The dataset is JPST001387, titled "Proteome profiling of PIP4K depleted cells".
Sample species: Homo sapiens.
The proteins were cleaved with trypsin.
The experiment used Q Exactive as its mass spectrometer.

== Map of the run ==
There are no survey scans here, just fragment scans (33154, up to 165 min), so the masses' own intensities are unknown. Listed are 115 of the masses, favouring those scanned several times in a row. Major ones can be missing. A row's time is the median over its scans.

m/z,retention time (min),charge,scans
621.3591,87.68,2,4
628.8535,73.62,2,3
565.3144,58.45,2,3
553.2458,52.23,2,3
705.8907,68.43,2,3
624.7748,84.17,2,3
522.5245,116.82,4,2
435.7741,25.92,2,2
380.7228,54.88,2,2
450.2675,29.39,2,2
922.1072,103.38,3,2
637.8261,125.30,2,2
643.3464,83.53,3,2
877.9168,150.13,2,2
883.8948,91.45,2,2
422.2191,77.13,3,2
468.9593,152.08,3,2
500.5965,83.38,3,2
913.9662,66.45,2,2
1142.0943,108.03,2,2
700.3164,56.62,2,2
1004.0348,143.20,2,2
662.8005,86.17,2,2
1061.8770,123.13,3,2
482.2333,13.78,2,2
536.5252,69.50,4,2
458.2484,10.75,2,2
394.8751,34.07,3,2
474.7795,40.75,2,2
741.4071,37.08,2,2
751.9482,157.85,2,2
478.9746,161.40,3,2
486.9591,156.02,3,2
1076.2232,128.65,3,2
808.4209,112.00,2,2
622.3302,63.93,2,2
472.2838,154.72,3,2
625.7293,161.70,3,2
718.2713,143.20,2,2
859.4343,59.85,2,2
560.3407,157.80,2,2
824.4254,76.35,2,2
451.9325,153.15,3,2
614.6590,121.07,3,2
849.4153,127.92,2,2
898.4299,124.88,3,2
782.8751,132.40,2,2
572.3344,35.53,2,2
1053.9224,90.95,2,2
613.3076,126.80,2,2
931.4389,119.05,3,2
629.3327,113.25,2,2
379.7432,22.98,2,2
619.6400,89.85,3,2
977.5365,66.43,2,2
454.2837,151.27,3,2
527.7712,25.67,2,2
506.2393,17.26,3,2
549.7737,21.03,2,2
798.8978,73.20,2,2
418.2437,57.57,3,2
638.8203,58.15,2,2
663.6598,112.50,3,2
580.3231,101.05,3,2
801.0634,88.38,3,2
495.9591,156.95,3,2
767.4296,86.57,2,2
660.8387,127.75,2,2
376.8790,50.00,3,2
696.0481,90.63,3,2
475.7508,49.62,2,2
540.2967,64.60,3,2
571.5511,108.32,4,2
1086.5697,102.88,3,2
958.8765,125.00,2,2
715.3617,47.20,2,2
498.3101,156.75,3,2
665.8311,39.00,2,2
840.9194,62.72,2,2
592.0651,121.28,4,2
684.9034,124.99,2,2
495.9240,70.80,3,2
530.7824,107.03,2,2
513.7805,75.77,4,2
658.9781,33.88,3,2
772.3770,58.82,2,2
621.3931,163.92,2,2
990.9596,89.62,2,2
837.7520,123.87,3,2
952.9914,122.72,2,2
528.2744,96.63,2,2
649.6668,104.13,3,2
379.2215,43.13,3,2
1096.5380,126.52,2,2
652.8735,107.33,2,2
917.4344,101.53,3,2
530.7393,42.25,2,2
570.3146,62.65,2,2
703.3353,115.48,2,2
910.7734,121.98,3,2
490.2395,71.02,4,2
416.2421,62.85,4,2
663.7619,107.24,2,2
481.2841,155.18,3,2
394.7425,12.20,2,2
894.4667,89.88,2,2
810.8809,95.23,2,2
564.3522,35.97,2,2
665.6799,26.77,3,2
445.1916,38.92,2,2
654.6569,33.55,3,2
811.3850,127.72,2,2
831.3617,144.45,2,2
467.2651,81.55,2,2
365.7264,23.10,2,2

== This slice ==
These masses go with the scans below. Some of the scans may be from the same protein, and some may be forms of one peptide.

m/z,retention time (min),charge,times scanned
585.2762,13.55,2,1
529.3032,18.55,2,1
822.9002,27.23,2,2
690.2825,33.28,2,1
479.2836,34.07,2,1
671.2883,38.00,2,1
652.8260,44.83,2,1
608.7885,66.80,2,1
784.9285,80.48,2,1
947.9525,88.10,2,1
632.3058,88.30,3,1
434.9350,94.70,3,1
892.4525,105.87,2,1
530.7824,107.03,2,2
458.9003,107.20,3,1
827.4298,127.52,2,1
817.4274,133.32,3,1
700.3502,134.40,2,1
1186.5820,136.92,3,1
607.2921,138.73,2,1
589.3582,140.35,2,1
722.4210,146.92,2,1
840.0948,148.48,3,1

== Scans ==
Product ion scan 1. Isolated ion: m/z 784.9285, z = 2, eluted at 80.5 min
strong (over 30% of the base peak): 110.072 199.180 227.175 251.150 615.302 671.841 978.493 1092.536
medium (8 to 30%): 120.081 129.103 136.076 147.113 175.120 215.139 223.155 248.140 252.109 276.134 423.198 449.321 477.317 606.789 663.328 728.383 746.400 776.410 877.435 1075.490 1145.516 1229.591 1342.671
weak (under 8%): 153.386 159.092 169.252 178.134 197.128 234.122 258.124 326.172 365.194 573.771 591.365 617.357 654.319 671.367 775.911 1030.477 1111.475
Putative peptide: IILHNTMESLLER (secure, 99%)
Assigned peaks:
| m/z | ion |
|---|---|
| 1092.536 | y9 |
| 615.302 | y10^2 |
| 110.072 | imm(H) |
| 227.175 | b2 |
| 199.180 | a2 |
| 671.841 | y11^2 |
| 978.493 | y8 |
| 251.150 | int(LH) |
| 175.120 | y1 |
| 1229.591 | y10 |
| 1342.671 | y11 |
| 606.789 | y10-NH3^2 |
| 252.109 | int(HN) |
| 776.410 | p-NH3^2 |
| 877.435 | y7 |
| 477.317 | b4 |
| 1075.490 | y9-NH3 |
| 746.400 | y6 |
| 223.155 | int(LH-CO) |
| 663.328 | y11-NH3^2 |
| 449.321 | a4 |
| 728.383 | y12^2 |
| 591.365 | b5 |
| 775.911 | p-H2O^2 |
| 617.357 | y5 |
| 365.194 | y6-NH3^2 |

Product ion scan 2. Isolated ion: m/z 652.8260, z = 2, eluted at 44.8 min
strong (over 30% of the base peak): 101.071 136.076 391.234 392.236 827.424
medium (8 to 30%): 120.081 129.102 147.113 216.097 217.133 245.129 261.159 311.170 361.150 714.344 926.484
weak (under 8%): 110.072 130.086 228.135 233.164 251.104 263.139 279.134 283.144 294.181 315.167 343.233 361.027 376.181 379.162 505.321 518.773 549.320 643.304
Putative peptide: YSQVLAN(-nh3)GLDNK (favoured, 70%) / something else (outside chance, 30%)
Assigned peaks:
| m/z | ion |
|---|---|
| 101.071 | imm(Q) |
| 136.076 | imm(Y) |
| 827.424 | y8 |
| 714.344 | y7 |
| 147.113 | y1 |
| 129.102 | y1-H2O |
| 261.159 | y2 |
| 361.150 | b3-H2O |
| 926.484 | y9 |
| 379.162 | b3 |
| 643.304 | y6 |
| 130.086 | y1-NH3 |
| 518.773 | y10-H2O^2 |
| 315.167 | int(SQV) |
| 251.104 | b2 |
| 376.181 | y3 |

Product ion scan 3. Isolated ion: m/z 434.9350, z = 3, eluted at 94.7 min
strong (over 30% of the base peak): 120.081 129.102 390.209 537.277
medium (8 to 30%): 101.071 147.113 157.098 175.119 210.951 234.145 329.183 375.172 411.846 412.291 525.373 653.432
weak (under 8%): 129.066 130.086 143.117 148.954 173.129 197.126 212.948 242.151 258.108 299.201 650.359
Putative peptide: KGILLQLFGGTR (secure, 99%)
Assigned peaks:
| m/z | ion |
|---|---|
| 120.081 | imm(F) |
| 537.277 | y5 |
| 390.209 | y4 |
| 175.119 | y1 |
| 101.071 | imm(Q) |
| 412.291 | b4 |
| 525.373 | b5 |
| 653.432 | b6 |
| 650.359 | y6 |
| 242.151 | int(LQ) |

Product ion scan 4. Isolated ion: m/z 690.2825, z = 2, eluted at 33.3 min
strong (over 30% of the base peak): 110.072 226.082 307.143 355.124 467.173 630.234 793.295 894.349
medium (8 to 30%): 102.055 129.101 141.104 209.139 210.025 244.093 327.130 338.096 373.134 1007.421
Putative peptide: ENELTYYC(cam)C(cam)K (secure, 99%)
Assigned peaks:
| m/z | ion |
|---|---|
| 894.349 | y6 |
| 630.234 | y4 |
| 226.082 | b2-H2O |
| 467.173 | y3 |
| 307.143 | y2 |
| 793.295 | y5 |
| 355.124 | b3-H2O |
| 102.055 | a1 |
| 1007.421 | y7 |
| 244.093 | b2 |
| 327.130 | int(YY) |
| 373.134 | b3 |
| 129.101 | y1-H2O |

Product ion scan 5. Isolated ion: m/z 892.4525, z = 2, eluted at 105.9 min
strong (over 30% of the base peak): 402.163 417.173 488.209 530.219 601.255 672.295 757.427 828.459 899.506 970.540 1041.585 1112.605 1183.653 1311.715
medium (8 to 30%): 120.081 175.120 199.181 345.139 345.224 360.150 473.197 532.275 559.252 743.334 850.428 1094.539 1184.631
Putative peptide: GQSSGAASPGLFQAGHRR (favoured, 75%) / something else (outside chance, 25%)
Assigned peaks:
| m/z | ion |
|---|---|
| 1041.585 | y9 |
| 488.209 | b6 |
| 417.173 | b5 |
| 743.334 | b9 |
| 175.120 | y1 |
| 360.150 | b4 |
| 559.252 | b7 |
| 120.081 | imm(F) |

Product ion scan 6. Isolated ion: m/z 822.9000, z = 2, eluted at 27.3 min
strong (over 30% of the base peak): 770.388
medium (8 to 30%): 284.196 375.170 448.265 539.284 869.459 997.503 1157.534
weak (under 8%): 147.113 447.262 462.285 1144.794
Putative peptide: ITC(cam)LC(cam)QVPQNAANR (probable, 90%)
Assigned peaks:
| m/z | ion |
|---|---|
| 770.388 | y7 |
| 1157.534 | y10 |
| 869.459 | y8 |
| 375.170 | b3 |
| 997.503 | y9 |

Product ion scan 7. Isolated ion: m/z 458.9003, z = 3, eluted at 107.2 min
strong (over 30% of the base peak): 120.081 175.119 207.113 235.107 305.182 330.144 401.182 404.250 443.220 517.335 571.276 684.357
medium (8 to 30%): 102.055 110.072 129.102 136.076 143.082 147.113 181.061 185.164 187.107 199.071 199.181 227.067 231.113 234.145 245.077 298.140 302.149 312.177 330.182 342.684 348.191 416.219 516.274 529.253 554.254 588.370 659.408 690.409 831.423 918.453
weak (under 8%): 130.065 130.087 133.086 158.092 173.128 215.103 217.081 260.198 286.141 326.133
Putative peptide: EDVLSFIQMHR (secure, 99%)
Assigned peaks:
| m/z | ion |
|---|---|
| 571.276 | y4 |
| 120.081 | imm(F) |
| 207.113 | int(SF-CO) |
| 684.357 | y5 |
| 175.119 | y1 |
| 443.220 | y3 |
| 235.107 | int(SF) |
| 227.067 | b2-H2O |
| 312.177 | y2 |
| 918.453 | y7 |
| 245.077 | b2 |
| 330.182 | int(LSF-H2O) |
| 342.684 | y5^2 |
| 416.219 | y6^2 |
| 110.072 | imm(H) |
| 187.107 | int(DV-CO) |
| 102.055 | a1 |
| 516.274 | y8^2 |
| 348.191 | int(LSF) |
| 554.254 | y4-NH3 |
| 831.423 | y6 |
| 217.081 | a2 |
| 326.133 | b3-H2O |
| 286.141 | y4^2 |
| 215.103 | int(DV) |
| 158.092 | y1-NH3 |

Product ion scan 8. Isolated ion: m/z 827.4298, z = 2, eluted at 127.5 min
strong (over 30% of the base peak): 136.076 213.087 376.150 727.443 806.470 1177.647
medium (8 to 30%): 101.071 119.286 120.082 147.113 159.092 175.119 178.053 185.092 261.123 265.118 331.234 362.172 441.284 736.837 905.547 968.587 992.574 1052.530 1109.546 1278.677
Putative peptide: DPYTGQSVSLFQALK (secure, 99%)
Assigned peaks:
| m/z | ion |
|---|---|
| 136.076 | imm(Y) |
| 806.470 | y7 |
| 213.087 | b2 |
| 376.150 | b3 |
| 1177.647 | y11 |
| 185.092 | a2 |
| 101.071 | imm(Q) |
| 992.574 | y9 |
| 265.118 | int(YT) |
| 331.234 | y3 |
| 261.123 | int(PY) |
| 905.547 | y8 |
| 441.284 | y4-H2O |
| 362.172 | int(PYT) |
| 147.113 | y1 |
| 120.082 | imm(F) |

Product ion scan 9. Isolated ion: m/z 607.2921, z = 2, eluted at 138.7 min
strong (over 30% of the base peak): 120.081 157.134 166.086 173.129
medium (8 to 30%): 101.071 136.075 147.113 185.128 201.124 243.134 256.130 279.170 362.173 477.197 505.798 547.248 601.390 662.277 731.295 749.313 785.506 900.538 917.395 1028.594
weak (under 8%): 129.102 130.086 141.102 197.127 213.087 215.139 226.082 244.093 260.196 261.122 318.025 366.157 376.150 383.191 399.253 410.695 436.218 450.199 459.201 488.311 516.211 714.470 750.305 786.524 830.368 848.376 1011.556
Putative peptide: DPYTGQSVSLF (secure, 99%)
Assigned peaks:
| m/z | ion |
|---|---|
| 120.081 | imm(F) |
| 166.086 | y1 |
| 173.129 | int(SL-CO) |
| 662.277 | b6 |
| 101.071 | imm(Q) |
| 201.124 | int(SL) |
| 749.313 | b7 |
| 136.075 | imm(Y) |
| 731.295 | b7-H2O |
| 477.197 | b4 |
| 279.170 | y2 |
| 917.395 | b9-H2O |
| 547.248 | int(PYTGQ) |
| 362.173 | int(PYT) |
| 376.150 | b3 |
| 261.122 | int(PY) |
| 848.376 | b8 |
| 450.199 | int(YTGQ) |
| 213.087 | b2 |
| 830.368 | b8-H2O |
| 516.211 | b5-H2O |

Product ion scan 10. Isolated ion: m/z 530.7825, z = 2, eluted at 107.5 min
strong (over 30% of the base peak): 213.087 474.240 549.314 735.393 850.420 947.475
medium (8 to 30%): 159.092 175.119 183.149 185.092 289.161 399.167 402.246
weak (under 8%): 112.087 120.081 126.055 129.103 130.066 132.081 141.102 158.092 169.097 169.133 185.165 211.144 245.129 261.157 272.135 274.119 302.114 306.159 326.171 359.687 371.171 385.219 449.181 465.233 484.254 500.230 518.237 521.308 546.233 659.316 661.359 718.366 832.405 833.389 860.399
Putative peptide: IPDWFLNR (secure, 99%)
Assigned peaks:
| m/z | ion |
|---|---|
| 735.393 | y5 |
| 850.420 | y6 |
| 474.240 | y7^2 |
| 947.475 | y7 |
| 213.087 | int(PD) |
| 549.314 | y4 |
| 402.246 | y3 |
| 185.092 | int(PD-CO) |
| 159.092 | imm(W) |
| 399.167 | int(PDW) |
| 175.119 | y1 |
| 183.149 | a2 |
| 289.161 | y2 |
| 465.233 | y7-H2O^2 |
| 272.135 | y2-NH3 |
| 120.081 | imm(F) |
| 211.144 | b2 |
| 359.687 | y5-NH3^2 |
| 718.366 | y5-NH3 |
| 546.233 | int(PDWF) |
| 326.171 | b3 |
| 302.114 | int(DW) |
| 274.119 | int(DW-CO) |
| 261.157 | int(FL) |
| 833.389 | y6-NH3 |
| 385.219 | y3-NH3 |
| 659.316 | b5 |
| 832.405 | y6-H2O |
| 449.181 | int(DWF) |
| 158.092 | y1-NH3 |
| 112.087 | imm(R-NH3) |

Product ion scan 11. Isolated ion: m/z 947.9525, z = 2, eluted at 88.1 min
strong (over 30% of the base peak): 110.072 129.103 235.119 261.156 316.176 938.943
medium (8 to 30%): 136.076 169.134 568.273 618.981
Putative peptide: HPVSLEQYLMEGSYNK (uncertain, 60%) / something else (uncertain, 40%)
Assigned peaks:
| m/z | ion |
|---|---|
| 235.119 | b2 |
| 110.072 | imm(H) |
| 316.176 | b3-H2O |
| 938.943 | p-H2O^2 |
| 261.156 | y2 |
| 129.103 | y1-H2O |
| 136.076 | imm(Y) |
| 568.273 | y5 |

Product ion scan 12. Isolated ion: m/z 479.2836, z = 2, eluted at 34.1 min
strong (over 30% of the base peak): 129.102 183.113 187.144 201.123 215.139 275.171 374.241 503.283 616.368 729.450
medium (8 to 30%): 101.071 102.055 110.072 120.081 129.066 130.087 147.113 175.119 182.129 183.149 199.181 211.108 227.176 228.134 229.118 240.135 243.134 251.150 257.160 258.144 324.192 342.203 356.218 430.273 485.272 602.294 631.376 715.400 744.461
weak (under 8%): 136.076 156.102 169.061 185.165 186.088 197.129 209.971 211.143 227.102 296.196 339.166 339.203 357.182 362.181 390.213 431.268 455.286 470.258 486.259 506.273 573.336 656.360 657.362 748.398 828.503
Putative peptide: EVLLEVQK (secure, 99%)
Assigned peaks:
| m/z | ion |
|---|---|
| 201.123 | a2 |
| 616.368 | y5 |
| 503.283 | y4 |
| 729.450 | y6 |
| 129.102 | y1-H2O |
| 215.139 | int(LE-CO) |
| 374.241 | y3 |
| 275.171 | y2 |
| 229.118 | b2 |
| 147.113 | y1 |
| 258.144 | y2-NH3 |
| 199.181 | int(LL-CO) |
| 211.108 | b2-H2O |
| 485.272 | y4-H2O |
| 243.134 | int(LE) |
| 324.192 | b3-H2O |
| 227.176 | int(LL) |
| 257.160 | y2-H2O |
| 130.087 | y1-NH3 |
| 356.218 | int(LLE) |
| 101.071 | imm(Q) |
| 102.055 | a1 |
| 228.134 | int(VQ) |
| 342.203 | b3 |
| 455.286 | b4 |
| 486.259 | y4-NH3 |
| 470.258 | int(LEVQ) |

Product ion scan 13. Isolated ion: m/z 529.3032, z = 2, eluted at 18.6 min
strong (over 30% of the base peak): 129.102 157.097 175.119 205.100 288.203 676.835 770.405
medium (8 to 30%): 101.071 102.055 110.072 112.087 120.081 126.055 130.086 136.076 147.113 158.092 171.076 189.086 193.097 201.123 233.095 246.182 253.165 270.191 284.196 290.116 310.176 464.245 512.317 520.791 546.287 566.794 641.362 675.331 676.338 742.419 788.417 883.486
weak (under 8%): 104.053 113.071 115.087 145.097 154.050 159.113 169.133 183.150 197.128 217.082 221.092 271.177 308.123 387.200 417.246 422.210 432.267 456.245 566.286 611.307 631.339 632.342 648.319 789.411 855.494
Putative peptide: LRIEEEIR (secure, 99%)
Assigned peaks:
| m/z | ion |
|---|---|
| 288.203 | y2 |
| 770.405 | b6 |
| 175.119 | y1 |
| 788.417 | y6 |
| 253.165 | b2-NH3 |
| 102.055 | imm(E) |
| 883.486 | b7 |
| 641.362 | b5 |
| 546.287 | y4 |
| 675.331 | y5 |
| 520.791 | p-NH3^2 |
| 512.317 | b4 |
| 464.245 | y7-NH3^2 |
| 270.191 | b2 |
| 158.092 | y1-NH3 |
| 112.087 | imm(R-NH3) |
| 417.246 | y3 |
| 271.177 | y2-NH3 |
| 855.494 | a7 |

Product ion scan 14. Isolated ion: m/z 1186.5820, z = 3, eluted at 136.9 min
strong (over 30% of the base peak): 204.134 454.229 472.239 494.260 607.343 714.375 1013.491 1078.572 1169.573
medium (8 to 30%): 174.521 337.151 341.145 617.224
Putative peptide: EDKVPGPLEIPSGMEDAGPGADIIGVNGQGPNLEGK (uncertain, 60%) / something else (uncertain, 40%)
Assigned peaks:
| m/z | ion |
|---|---|
| 454.229 | b4-H2O |
| 1169.573 | y12 |
| 204.134 | y2 |
| 472.239 | b4 |
| 714.375 | y7 |
| 1013.491 | y10 |
| 607.343 | int(PGPLEI) |
| 1078.572 | b10 |
| 494.260 | int(PGPLE) |
| 617.224 | int(PSGMED) |
| 341.145 | int(DAGP) |

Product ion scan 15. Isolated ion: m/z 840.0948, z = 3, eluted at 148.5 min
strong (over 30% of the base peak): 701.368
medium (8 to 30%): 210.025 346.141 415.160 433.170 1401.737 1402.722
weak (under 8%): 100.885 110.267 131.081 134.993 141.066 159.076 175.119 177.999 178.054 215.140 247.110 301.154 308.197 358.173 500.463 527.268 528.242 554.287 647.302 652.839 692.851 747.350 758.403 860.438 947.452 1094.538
Putative peptide: (pyro)-QYASLTGTQALPPLFSLGYHQSR (secure, 99%)
Assigned peaks:
| m/z | ion |
|---|---|
| 701.368 | y12^2 |
| 1401.737 | y12 |
| 415.160 | b4-H2O |
| 346.141 | b3 |
| 433.170 | b4 |
| 528.242 | b5-H2O |
| 358.173 | int(GTQA) |
| 692.851 | y12-NH3^2 |
| 652.839 | y11^2 |
| 527.268 | y4 |
| 747.350 | y6 |
| 1094.538 | y9 |
| 647.302 | b6 |
| 159.076 | int(AS) |
| 860.438 | y7 |
| 308.197 | int(LPP) |
| 141.066 | int(AS-H2O) |
| 247.110 | a2 |
| 131.081 | int(AS-CO) |
| 215.140 | int(LT) |
| 175.119 | y1 |

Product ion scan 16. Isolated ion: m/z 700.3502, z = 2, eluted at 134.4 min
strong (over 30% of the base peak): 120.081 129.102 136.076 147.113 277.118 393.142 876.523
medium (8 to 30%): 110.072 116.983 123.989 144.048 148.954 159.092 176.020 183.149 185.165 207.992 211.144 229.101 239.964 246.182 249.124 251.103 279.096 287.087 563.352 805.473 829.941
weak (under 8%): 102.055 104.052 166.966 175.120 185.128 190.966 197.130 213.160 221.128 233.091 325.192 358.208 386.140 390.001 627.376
Putative peptide: YDNMAELFAVVK (secure, 99%)
Assigned peaks:
| m/z | ion |
|---|---|
| 136.076 | imm(Y) |
| 120.081 | imm(F) |
| 129.102 | y1-H2O |
| 393.142 | b3 |
| 876.523 | y8 |
| 147.113 | y1 |
| 251.103 | a2 |
| 805.473 | y7 |
| 563.352 | y5 |
| 279.096 | b2 |
| 246.182 | y2 |
| 102.055 | imm(E) |
| 104.052 | imm(M) |

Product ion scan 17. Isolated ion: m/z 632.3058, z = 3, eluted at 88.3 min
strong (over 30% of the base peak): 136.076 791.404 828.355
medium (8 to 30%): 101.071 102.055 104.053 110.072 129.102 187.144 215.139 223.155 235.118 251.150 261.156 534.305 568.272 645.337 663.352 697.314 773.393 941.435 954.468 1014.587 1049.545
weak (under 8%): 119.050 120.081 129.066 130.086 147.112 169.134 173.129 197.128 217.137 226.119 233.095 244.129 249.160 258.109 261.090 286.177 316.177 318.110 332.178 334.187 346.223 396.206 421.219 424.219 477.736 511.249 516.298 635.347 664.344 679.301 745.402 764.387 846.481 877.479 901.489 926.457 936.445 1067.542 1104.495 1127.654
Putative peptide: HPVSLEQYLMEGSYNK (secure, 99%)
Assigned peaks:
| m/z | ion |
|---|---|
| 136.076 | imm(Y) |
| 828.355 | y7 |
| 791.404 | b7 |
| 568.272 | y5 |
| 954.468 | b8 |
| 697.314 | y6 |
| 129.102 | y1-H2O |
| 663.352 | b6 |
| 261.156 | y2 |
| 941.435 | y8 |
| 104.053 | imm(M) |
| 110.072 | imm(H) |
| 101.071 | imm(Q) |
| 534.305 | b5 |
| 773.393 | b7-H2O |
| 102.055 | imm(E) |
| 1049.545 | b9-H2O |
| 235.118 | b2 |
| 645.337 | b6-H2O |
| 316.177 | b3-H2O |
| 516.298 | b5-H2O |
| 679.301 | y6-H2O |
| 147.112 | y1 |
| 424.219 | y3 |
| 261.090 | int(ME) |
| 244.129 | y2-NH3 |
| 332.178 | b6^2 |
| 511.249 | y4 |
| 130.086 | y1-NH3 |
| 1067.542 | b9 |
| 1104.495 | y9 |
| 477.736 | b8^2 |
| 169.134 | int(PV-CO) |
| 421.219 | b4 |
| 258.109 | int(EQ) |
| 396.206 | b7^2 |
| 318.110 | int(MEG) |
| 233.095 | int(ME-CO) |
| 197.128 | int(PV) |
| 334.187 | b3 |
| 635.347 | a6 |

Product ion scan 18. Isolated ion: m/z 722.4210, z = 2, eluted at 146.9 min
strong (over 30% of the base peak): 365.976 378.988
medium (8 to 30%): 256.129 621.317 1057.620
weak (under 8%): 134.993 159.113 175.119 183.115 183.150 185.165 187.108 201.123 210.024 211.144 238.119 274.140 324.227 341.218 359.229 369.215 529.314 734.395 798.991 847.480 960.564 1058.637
Putative peptide: VSSLPLLLPYWR (secure, 99%)
Assigned peaks:
| m/z | ion |
|---|---|
| 1057.620 | y8 |
| 621.317 | y4 |
| 256.129 | b3-H2O |
| 847.480 | y6 |
| 187.108 | b2 |
| 734.395 | y5 |
| 529.314 | y8^2 |
| 324.227 | int(LPL) |
| 960.564 | y7 |
| 369.215 | b4-H2O |
| 175.119 | y1 |
| 274.140 | b3 |
| 159.113 | a2 |

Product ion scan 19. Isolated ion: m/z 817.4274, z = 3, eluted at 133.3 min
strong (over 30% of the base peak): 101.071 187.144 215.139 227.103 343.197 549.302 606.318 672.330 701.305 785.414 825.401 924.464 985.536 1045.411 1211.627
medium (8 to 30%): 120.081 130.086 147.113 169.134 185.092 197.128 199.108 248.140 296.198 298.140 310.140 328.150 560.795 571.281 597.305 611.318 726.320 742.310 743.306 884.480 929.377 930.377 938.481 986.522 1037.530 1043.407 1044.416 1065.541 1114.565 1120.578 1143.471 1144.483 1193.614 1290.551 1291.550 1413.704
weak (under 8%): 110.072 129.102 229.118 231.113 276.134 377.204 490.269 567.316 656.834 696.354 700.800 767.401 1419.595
Putative peptide: VPAEGLEEVLTTPETVLTGHTEK (secure, 99%)
Assigned peaks:
| m/z | ion |
|---|---|
| 187.144 | int(LT-CO) |
| 1211.627 | y11 |
| 825.401 | b8 |
| 924.464 | b9 |
| 606.318 | y11^2 |
| 785.414 | y7 |
| 672.330 | y6 |
| 215.139 | int(LT) |
| 227.103 | int(PE) |
| 985.536 | y9 |
| 549.302 | b6-H2O |
| 328.150 | y6-NH3^2 |
| 197.128 | b2 |
| 571.281 | y5 |
| 597.305 | y11-H2O^2 |
| 884.480 | y8 |
| 1120.578 | b11-H2O |
| 1037.530 | b20^2 |
| 199.108 | int(TP) |
| 147.113 | y1 |
| 1114.565 | y10 |
| 298.140 | int(PAE) |
| 1193.614 | y11-H2O |
| 130.086 | y1-NH3 |
| 1413.704 | y13 |
| 169.134 | a2 |
| 129.102 | y1-H2O |
| 110.072 | imm(H) |
| 229.118 | int(EV) |
| 696.354 | b7 |
| 567.316 | b6 |
| 767.401 | y7-H2O |
| 377.204 | y3 |
| 656.834 | y12^2 |

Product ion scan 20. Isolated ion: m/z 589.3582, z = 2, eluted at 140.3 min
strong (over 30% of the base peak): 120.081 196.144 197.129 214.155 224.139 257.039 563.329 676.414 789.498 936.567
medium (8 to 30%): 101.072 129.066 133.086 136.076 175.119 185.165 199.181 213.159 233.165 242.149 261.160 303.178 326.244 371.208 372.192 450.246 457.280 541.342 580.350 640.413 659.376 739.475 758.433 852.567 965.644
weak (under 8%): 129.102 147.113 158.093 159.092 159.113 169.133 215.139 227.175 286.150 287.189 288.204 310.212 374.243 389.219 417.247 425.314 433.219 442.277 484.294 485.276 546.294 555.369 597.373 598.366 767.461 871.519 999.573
Putative peptide: QIFILLFQR (secure, 99%)
Assigned peaks:
| m/z | ion |
|---|---|
| 936.567 | y7 |
| 676.414 | y5 |
| 120.081 | imm(F) |
| 214.155 | a2 |
| 563.329 | y4 |
| 224.139 | b2-H2O |
| 789.498 | y6 |
| 450.246 | y3 |
| 175.119 | y1 |
| 242.149 | b2 |
| 371.208 | b3-H2O |
| 233.165 | int(IF-CO) |
| 580.350 | p-H2O^2 |
| 101.072 | a1 |
| 261.160 | int(IF) |
| 372.192 | b3-NH3 |
| 199.181 | int(IL-CO) |
| 303.178 | y2 |
| 484.294 | b4-H2O |
| 374.243 | int(IFI) |
| 433.219 | y3-NH3 |
| 389.219 | b3 |
| 227.175 | int(IL) |
| 485.276 | b4-NH3 |
| 158.093 | y1-NH3 |
| 286.150 | y2-NH3 |
| 597.373 | b5-H2O |
| 598.366 | b5-NH3 |

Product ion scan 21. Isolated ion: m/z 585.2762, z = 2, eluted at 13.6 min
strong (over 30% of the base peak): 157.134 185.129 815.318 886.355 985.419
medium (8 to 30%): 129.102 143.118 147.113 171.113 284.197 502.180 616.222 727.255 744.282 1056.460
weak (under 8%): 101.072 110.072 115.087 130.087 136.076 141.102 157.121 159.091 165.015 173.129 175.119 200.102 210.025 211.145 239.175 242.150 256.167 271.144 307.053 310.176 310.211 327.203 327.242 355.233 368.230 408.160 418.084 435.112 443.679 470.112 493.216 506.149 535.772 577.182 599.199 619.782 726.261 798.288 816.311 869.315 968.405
Putative peptide: no confident match

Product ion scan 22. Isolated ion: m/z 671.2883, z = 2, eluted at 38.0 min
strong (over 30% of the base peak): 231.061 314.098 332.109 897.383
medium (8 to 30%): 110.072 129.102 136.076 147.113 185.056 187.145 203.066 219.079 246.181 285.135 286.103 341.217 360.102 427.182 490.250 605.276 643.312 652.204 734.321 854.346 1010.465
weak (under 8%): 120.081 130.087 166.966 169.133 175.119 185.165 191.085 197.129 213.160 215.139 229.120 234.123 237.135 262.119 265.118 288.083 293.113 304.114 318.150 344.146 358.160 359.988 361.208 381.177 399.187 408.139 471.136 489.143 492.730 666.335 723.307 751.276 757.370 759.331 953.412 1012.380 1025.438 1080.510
Putative peptide: DDTIYEDEDVK (secure, 99%)
Assigned peaks:
| m/z | ion |
|---|---|
| 897.383 | y7 |
| 314.098 | b3-H2O |
| 332.109 | b3 |
| 231.061 | b2 |
| 187.145 | int(TI-CO) |
| 734.321 | y6 |
| 246.181 | y2 |
| 1010.465 | y8 |
| 129.102 | y1-H2O |
| 147.113 | y1 |
| 605.276 | y5 |
| 136.076 | imm(Y) |
| 360.102 | int(DED) |
| 203.066 | a2 |
| 427.182 | b4-H2O |
| 490.250 | y4 |
| 361.208 | y3 |
| 215.139 | int(TI) |
| 293.113 | int(YE) |
| 408.139 | int(YED) |
| 197.129 | int(TI-H2O) |
| 489.143 | int(EDED) |
| 265.118 | int(YE-CO) |
| 344.146 | int(EDV) |
| 130.087 | y1-NH3 |
| 304.114 | a3 |

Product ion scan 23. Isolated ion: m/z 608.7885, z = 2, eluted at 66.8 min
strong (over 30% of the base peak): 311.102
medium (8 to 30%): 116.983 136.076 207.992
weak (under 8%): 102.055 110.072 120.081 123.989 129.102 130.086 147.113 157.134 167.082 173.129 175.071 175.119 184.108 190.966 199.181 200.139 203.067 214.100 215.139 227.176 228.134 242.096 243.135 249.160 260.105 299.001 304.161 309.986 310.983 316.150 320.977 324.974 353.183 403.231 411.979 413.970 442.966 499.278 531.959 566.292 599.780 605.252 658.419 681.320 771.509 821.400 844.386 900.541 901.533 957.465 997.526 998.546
Putative peptide: QMLYDYVER (secure, 99%)
Assigned peaks:
| m/z | ion |
|---|---|
| 136.076 | imm(Y) |
| 175.119 | y1 |
| 844.386 | y6 |
| 566.292 | y4 |
| 681.320 | y5 |
| 957.465 | y7 |
| 599.780 | p-H2O^2 |
| 242.096 | b2-H2O |
| 304.161 | y2 |
| 102.055 | imm(E) |
| 260.105 | b2 |
| 403.231 | y3 |

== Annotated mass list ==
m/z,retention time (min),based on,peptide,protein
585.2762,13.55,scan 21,unlabelled,-
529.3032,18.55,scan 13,LRIEEEIR,PLEC
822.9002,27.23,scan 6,ITC(cam)LC(cam)QVPQNAANR,AARS1
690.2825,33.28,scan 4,ENELTYYC(cam)C(cam)K,CD59
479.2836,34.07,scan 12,EVLLEVQK,PACSIN2
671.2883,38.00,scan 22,DDTIYEDEDVK,UQCRB
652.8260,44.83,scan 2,YSQVLAN(-nh3)GLDNK (uncertain),"RPS18, if the peptide is right"
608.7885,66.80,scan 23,QMLYDYVER,POLD3
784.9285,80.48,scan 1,IILHNTMESLLER,YKT6
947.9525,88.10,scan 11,HPVSLEQYLMEGSYNK (uncertain),"PSMD8, if the peptide is right"
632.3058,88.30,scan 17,HPVSLEQYLMEGSYNK,PSMD8
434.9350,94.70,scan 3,KGILLQLFGGTR,MCM4
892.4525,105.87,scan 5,GQSSGAASPGLFQAGHRR (uncertain),"NUMB, if the peptide is right"
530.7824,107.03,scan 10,IPDWFLNR,RPS18
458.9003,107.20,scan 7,EDVLSFIQMHR,CMTR1
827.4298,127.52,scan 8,DPYTGQSVSLFQALK,PLEC
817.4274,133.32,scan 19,VPAEGLEEVLTTPETVLTGHTEK,CORO7
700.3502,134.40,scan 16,YDNMAELFAVVK,VPS28
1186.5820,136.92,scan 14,EDKVPGPLEIPSGMEDAGPGADIIGVNGQGPNLEGK (uncertain),"NES, if the peptide is right"
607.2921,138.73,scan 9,DPYTGQSVSLF,PLEC
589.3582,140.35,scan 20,QIFILLFQR,CSE1L
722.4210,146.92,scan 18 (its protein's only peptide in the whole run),VSSLPLLLPYWR,IAH1 (rests on one peptide)
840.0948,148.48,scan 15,(pyro)-QYASLTGTQALPPLFSLGYHQSR,GANAB

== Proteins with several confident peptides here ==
- Scans 8, 9 and 13: 3 peptides of Plectin (PLEC, Q15149). These scans cover residues 1585-1592 and 3244-3258 of its 4684 residues.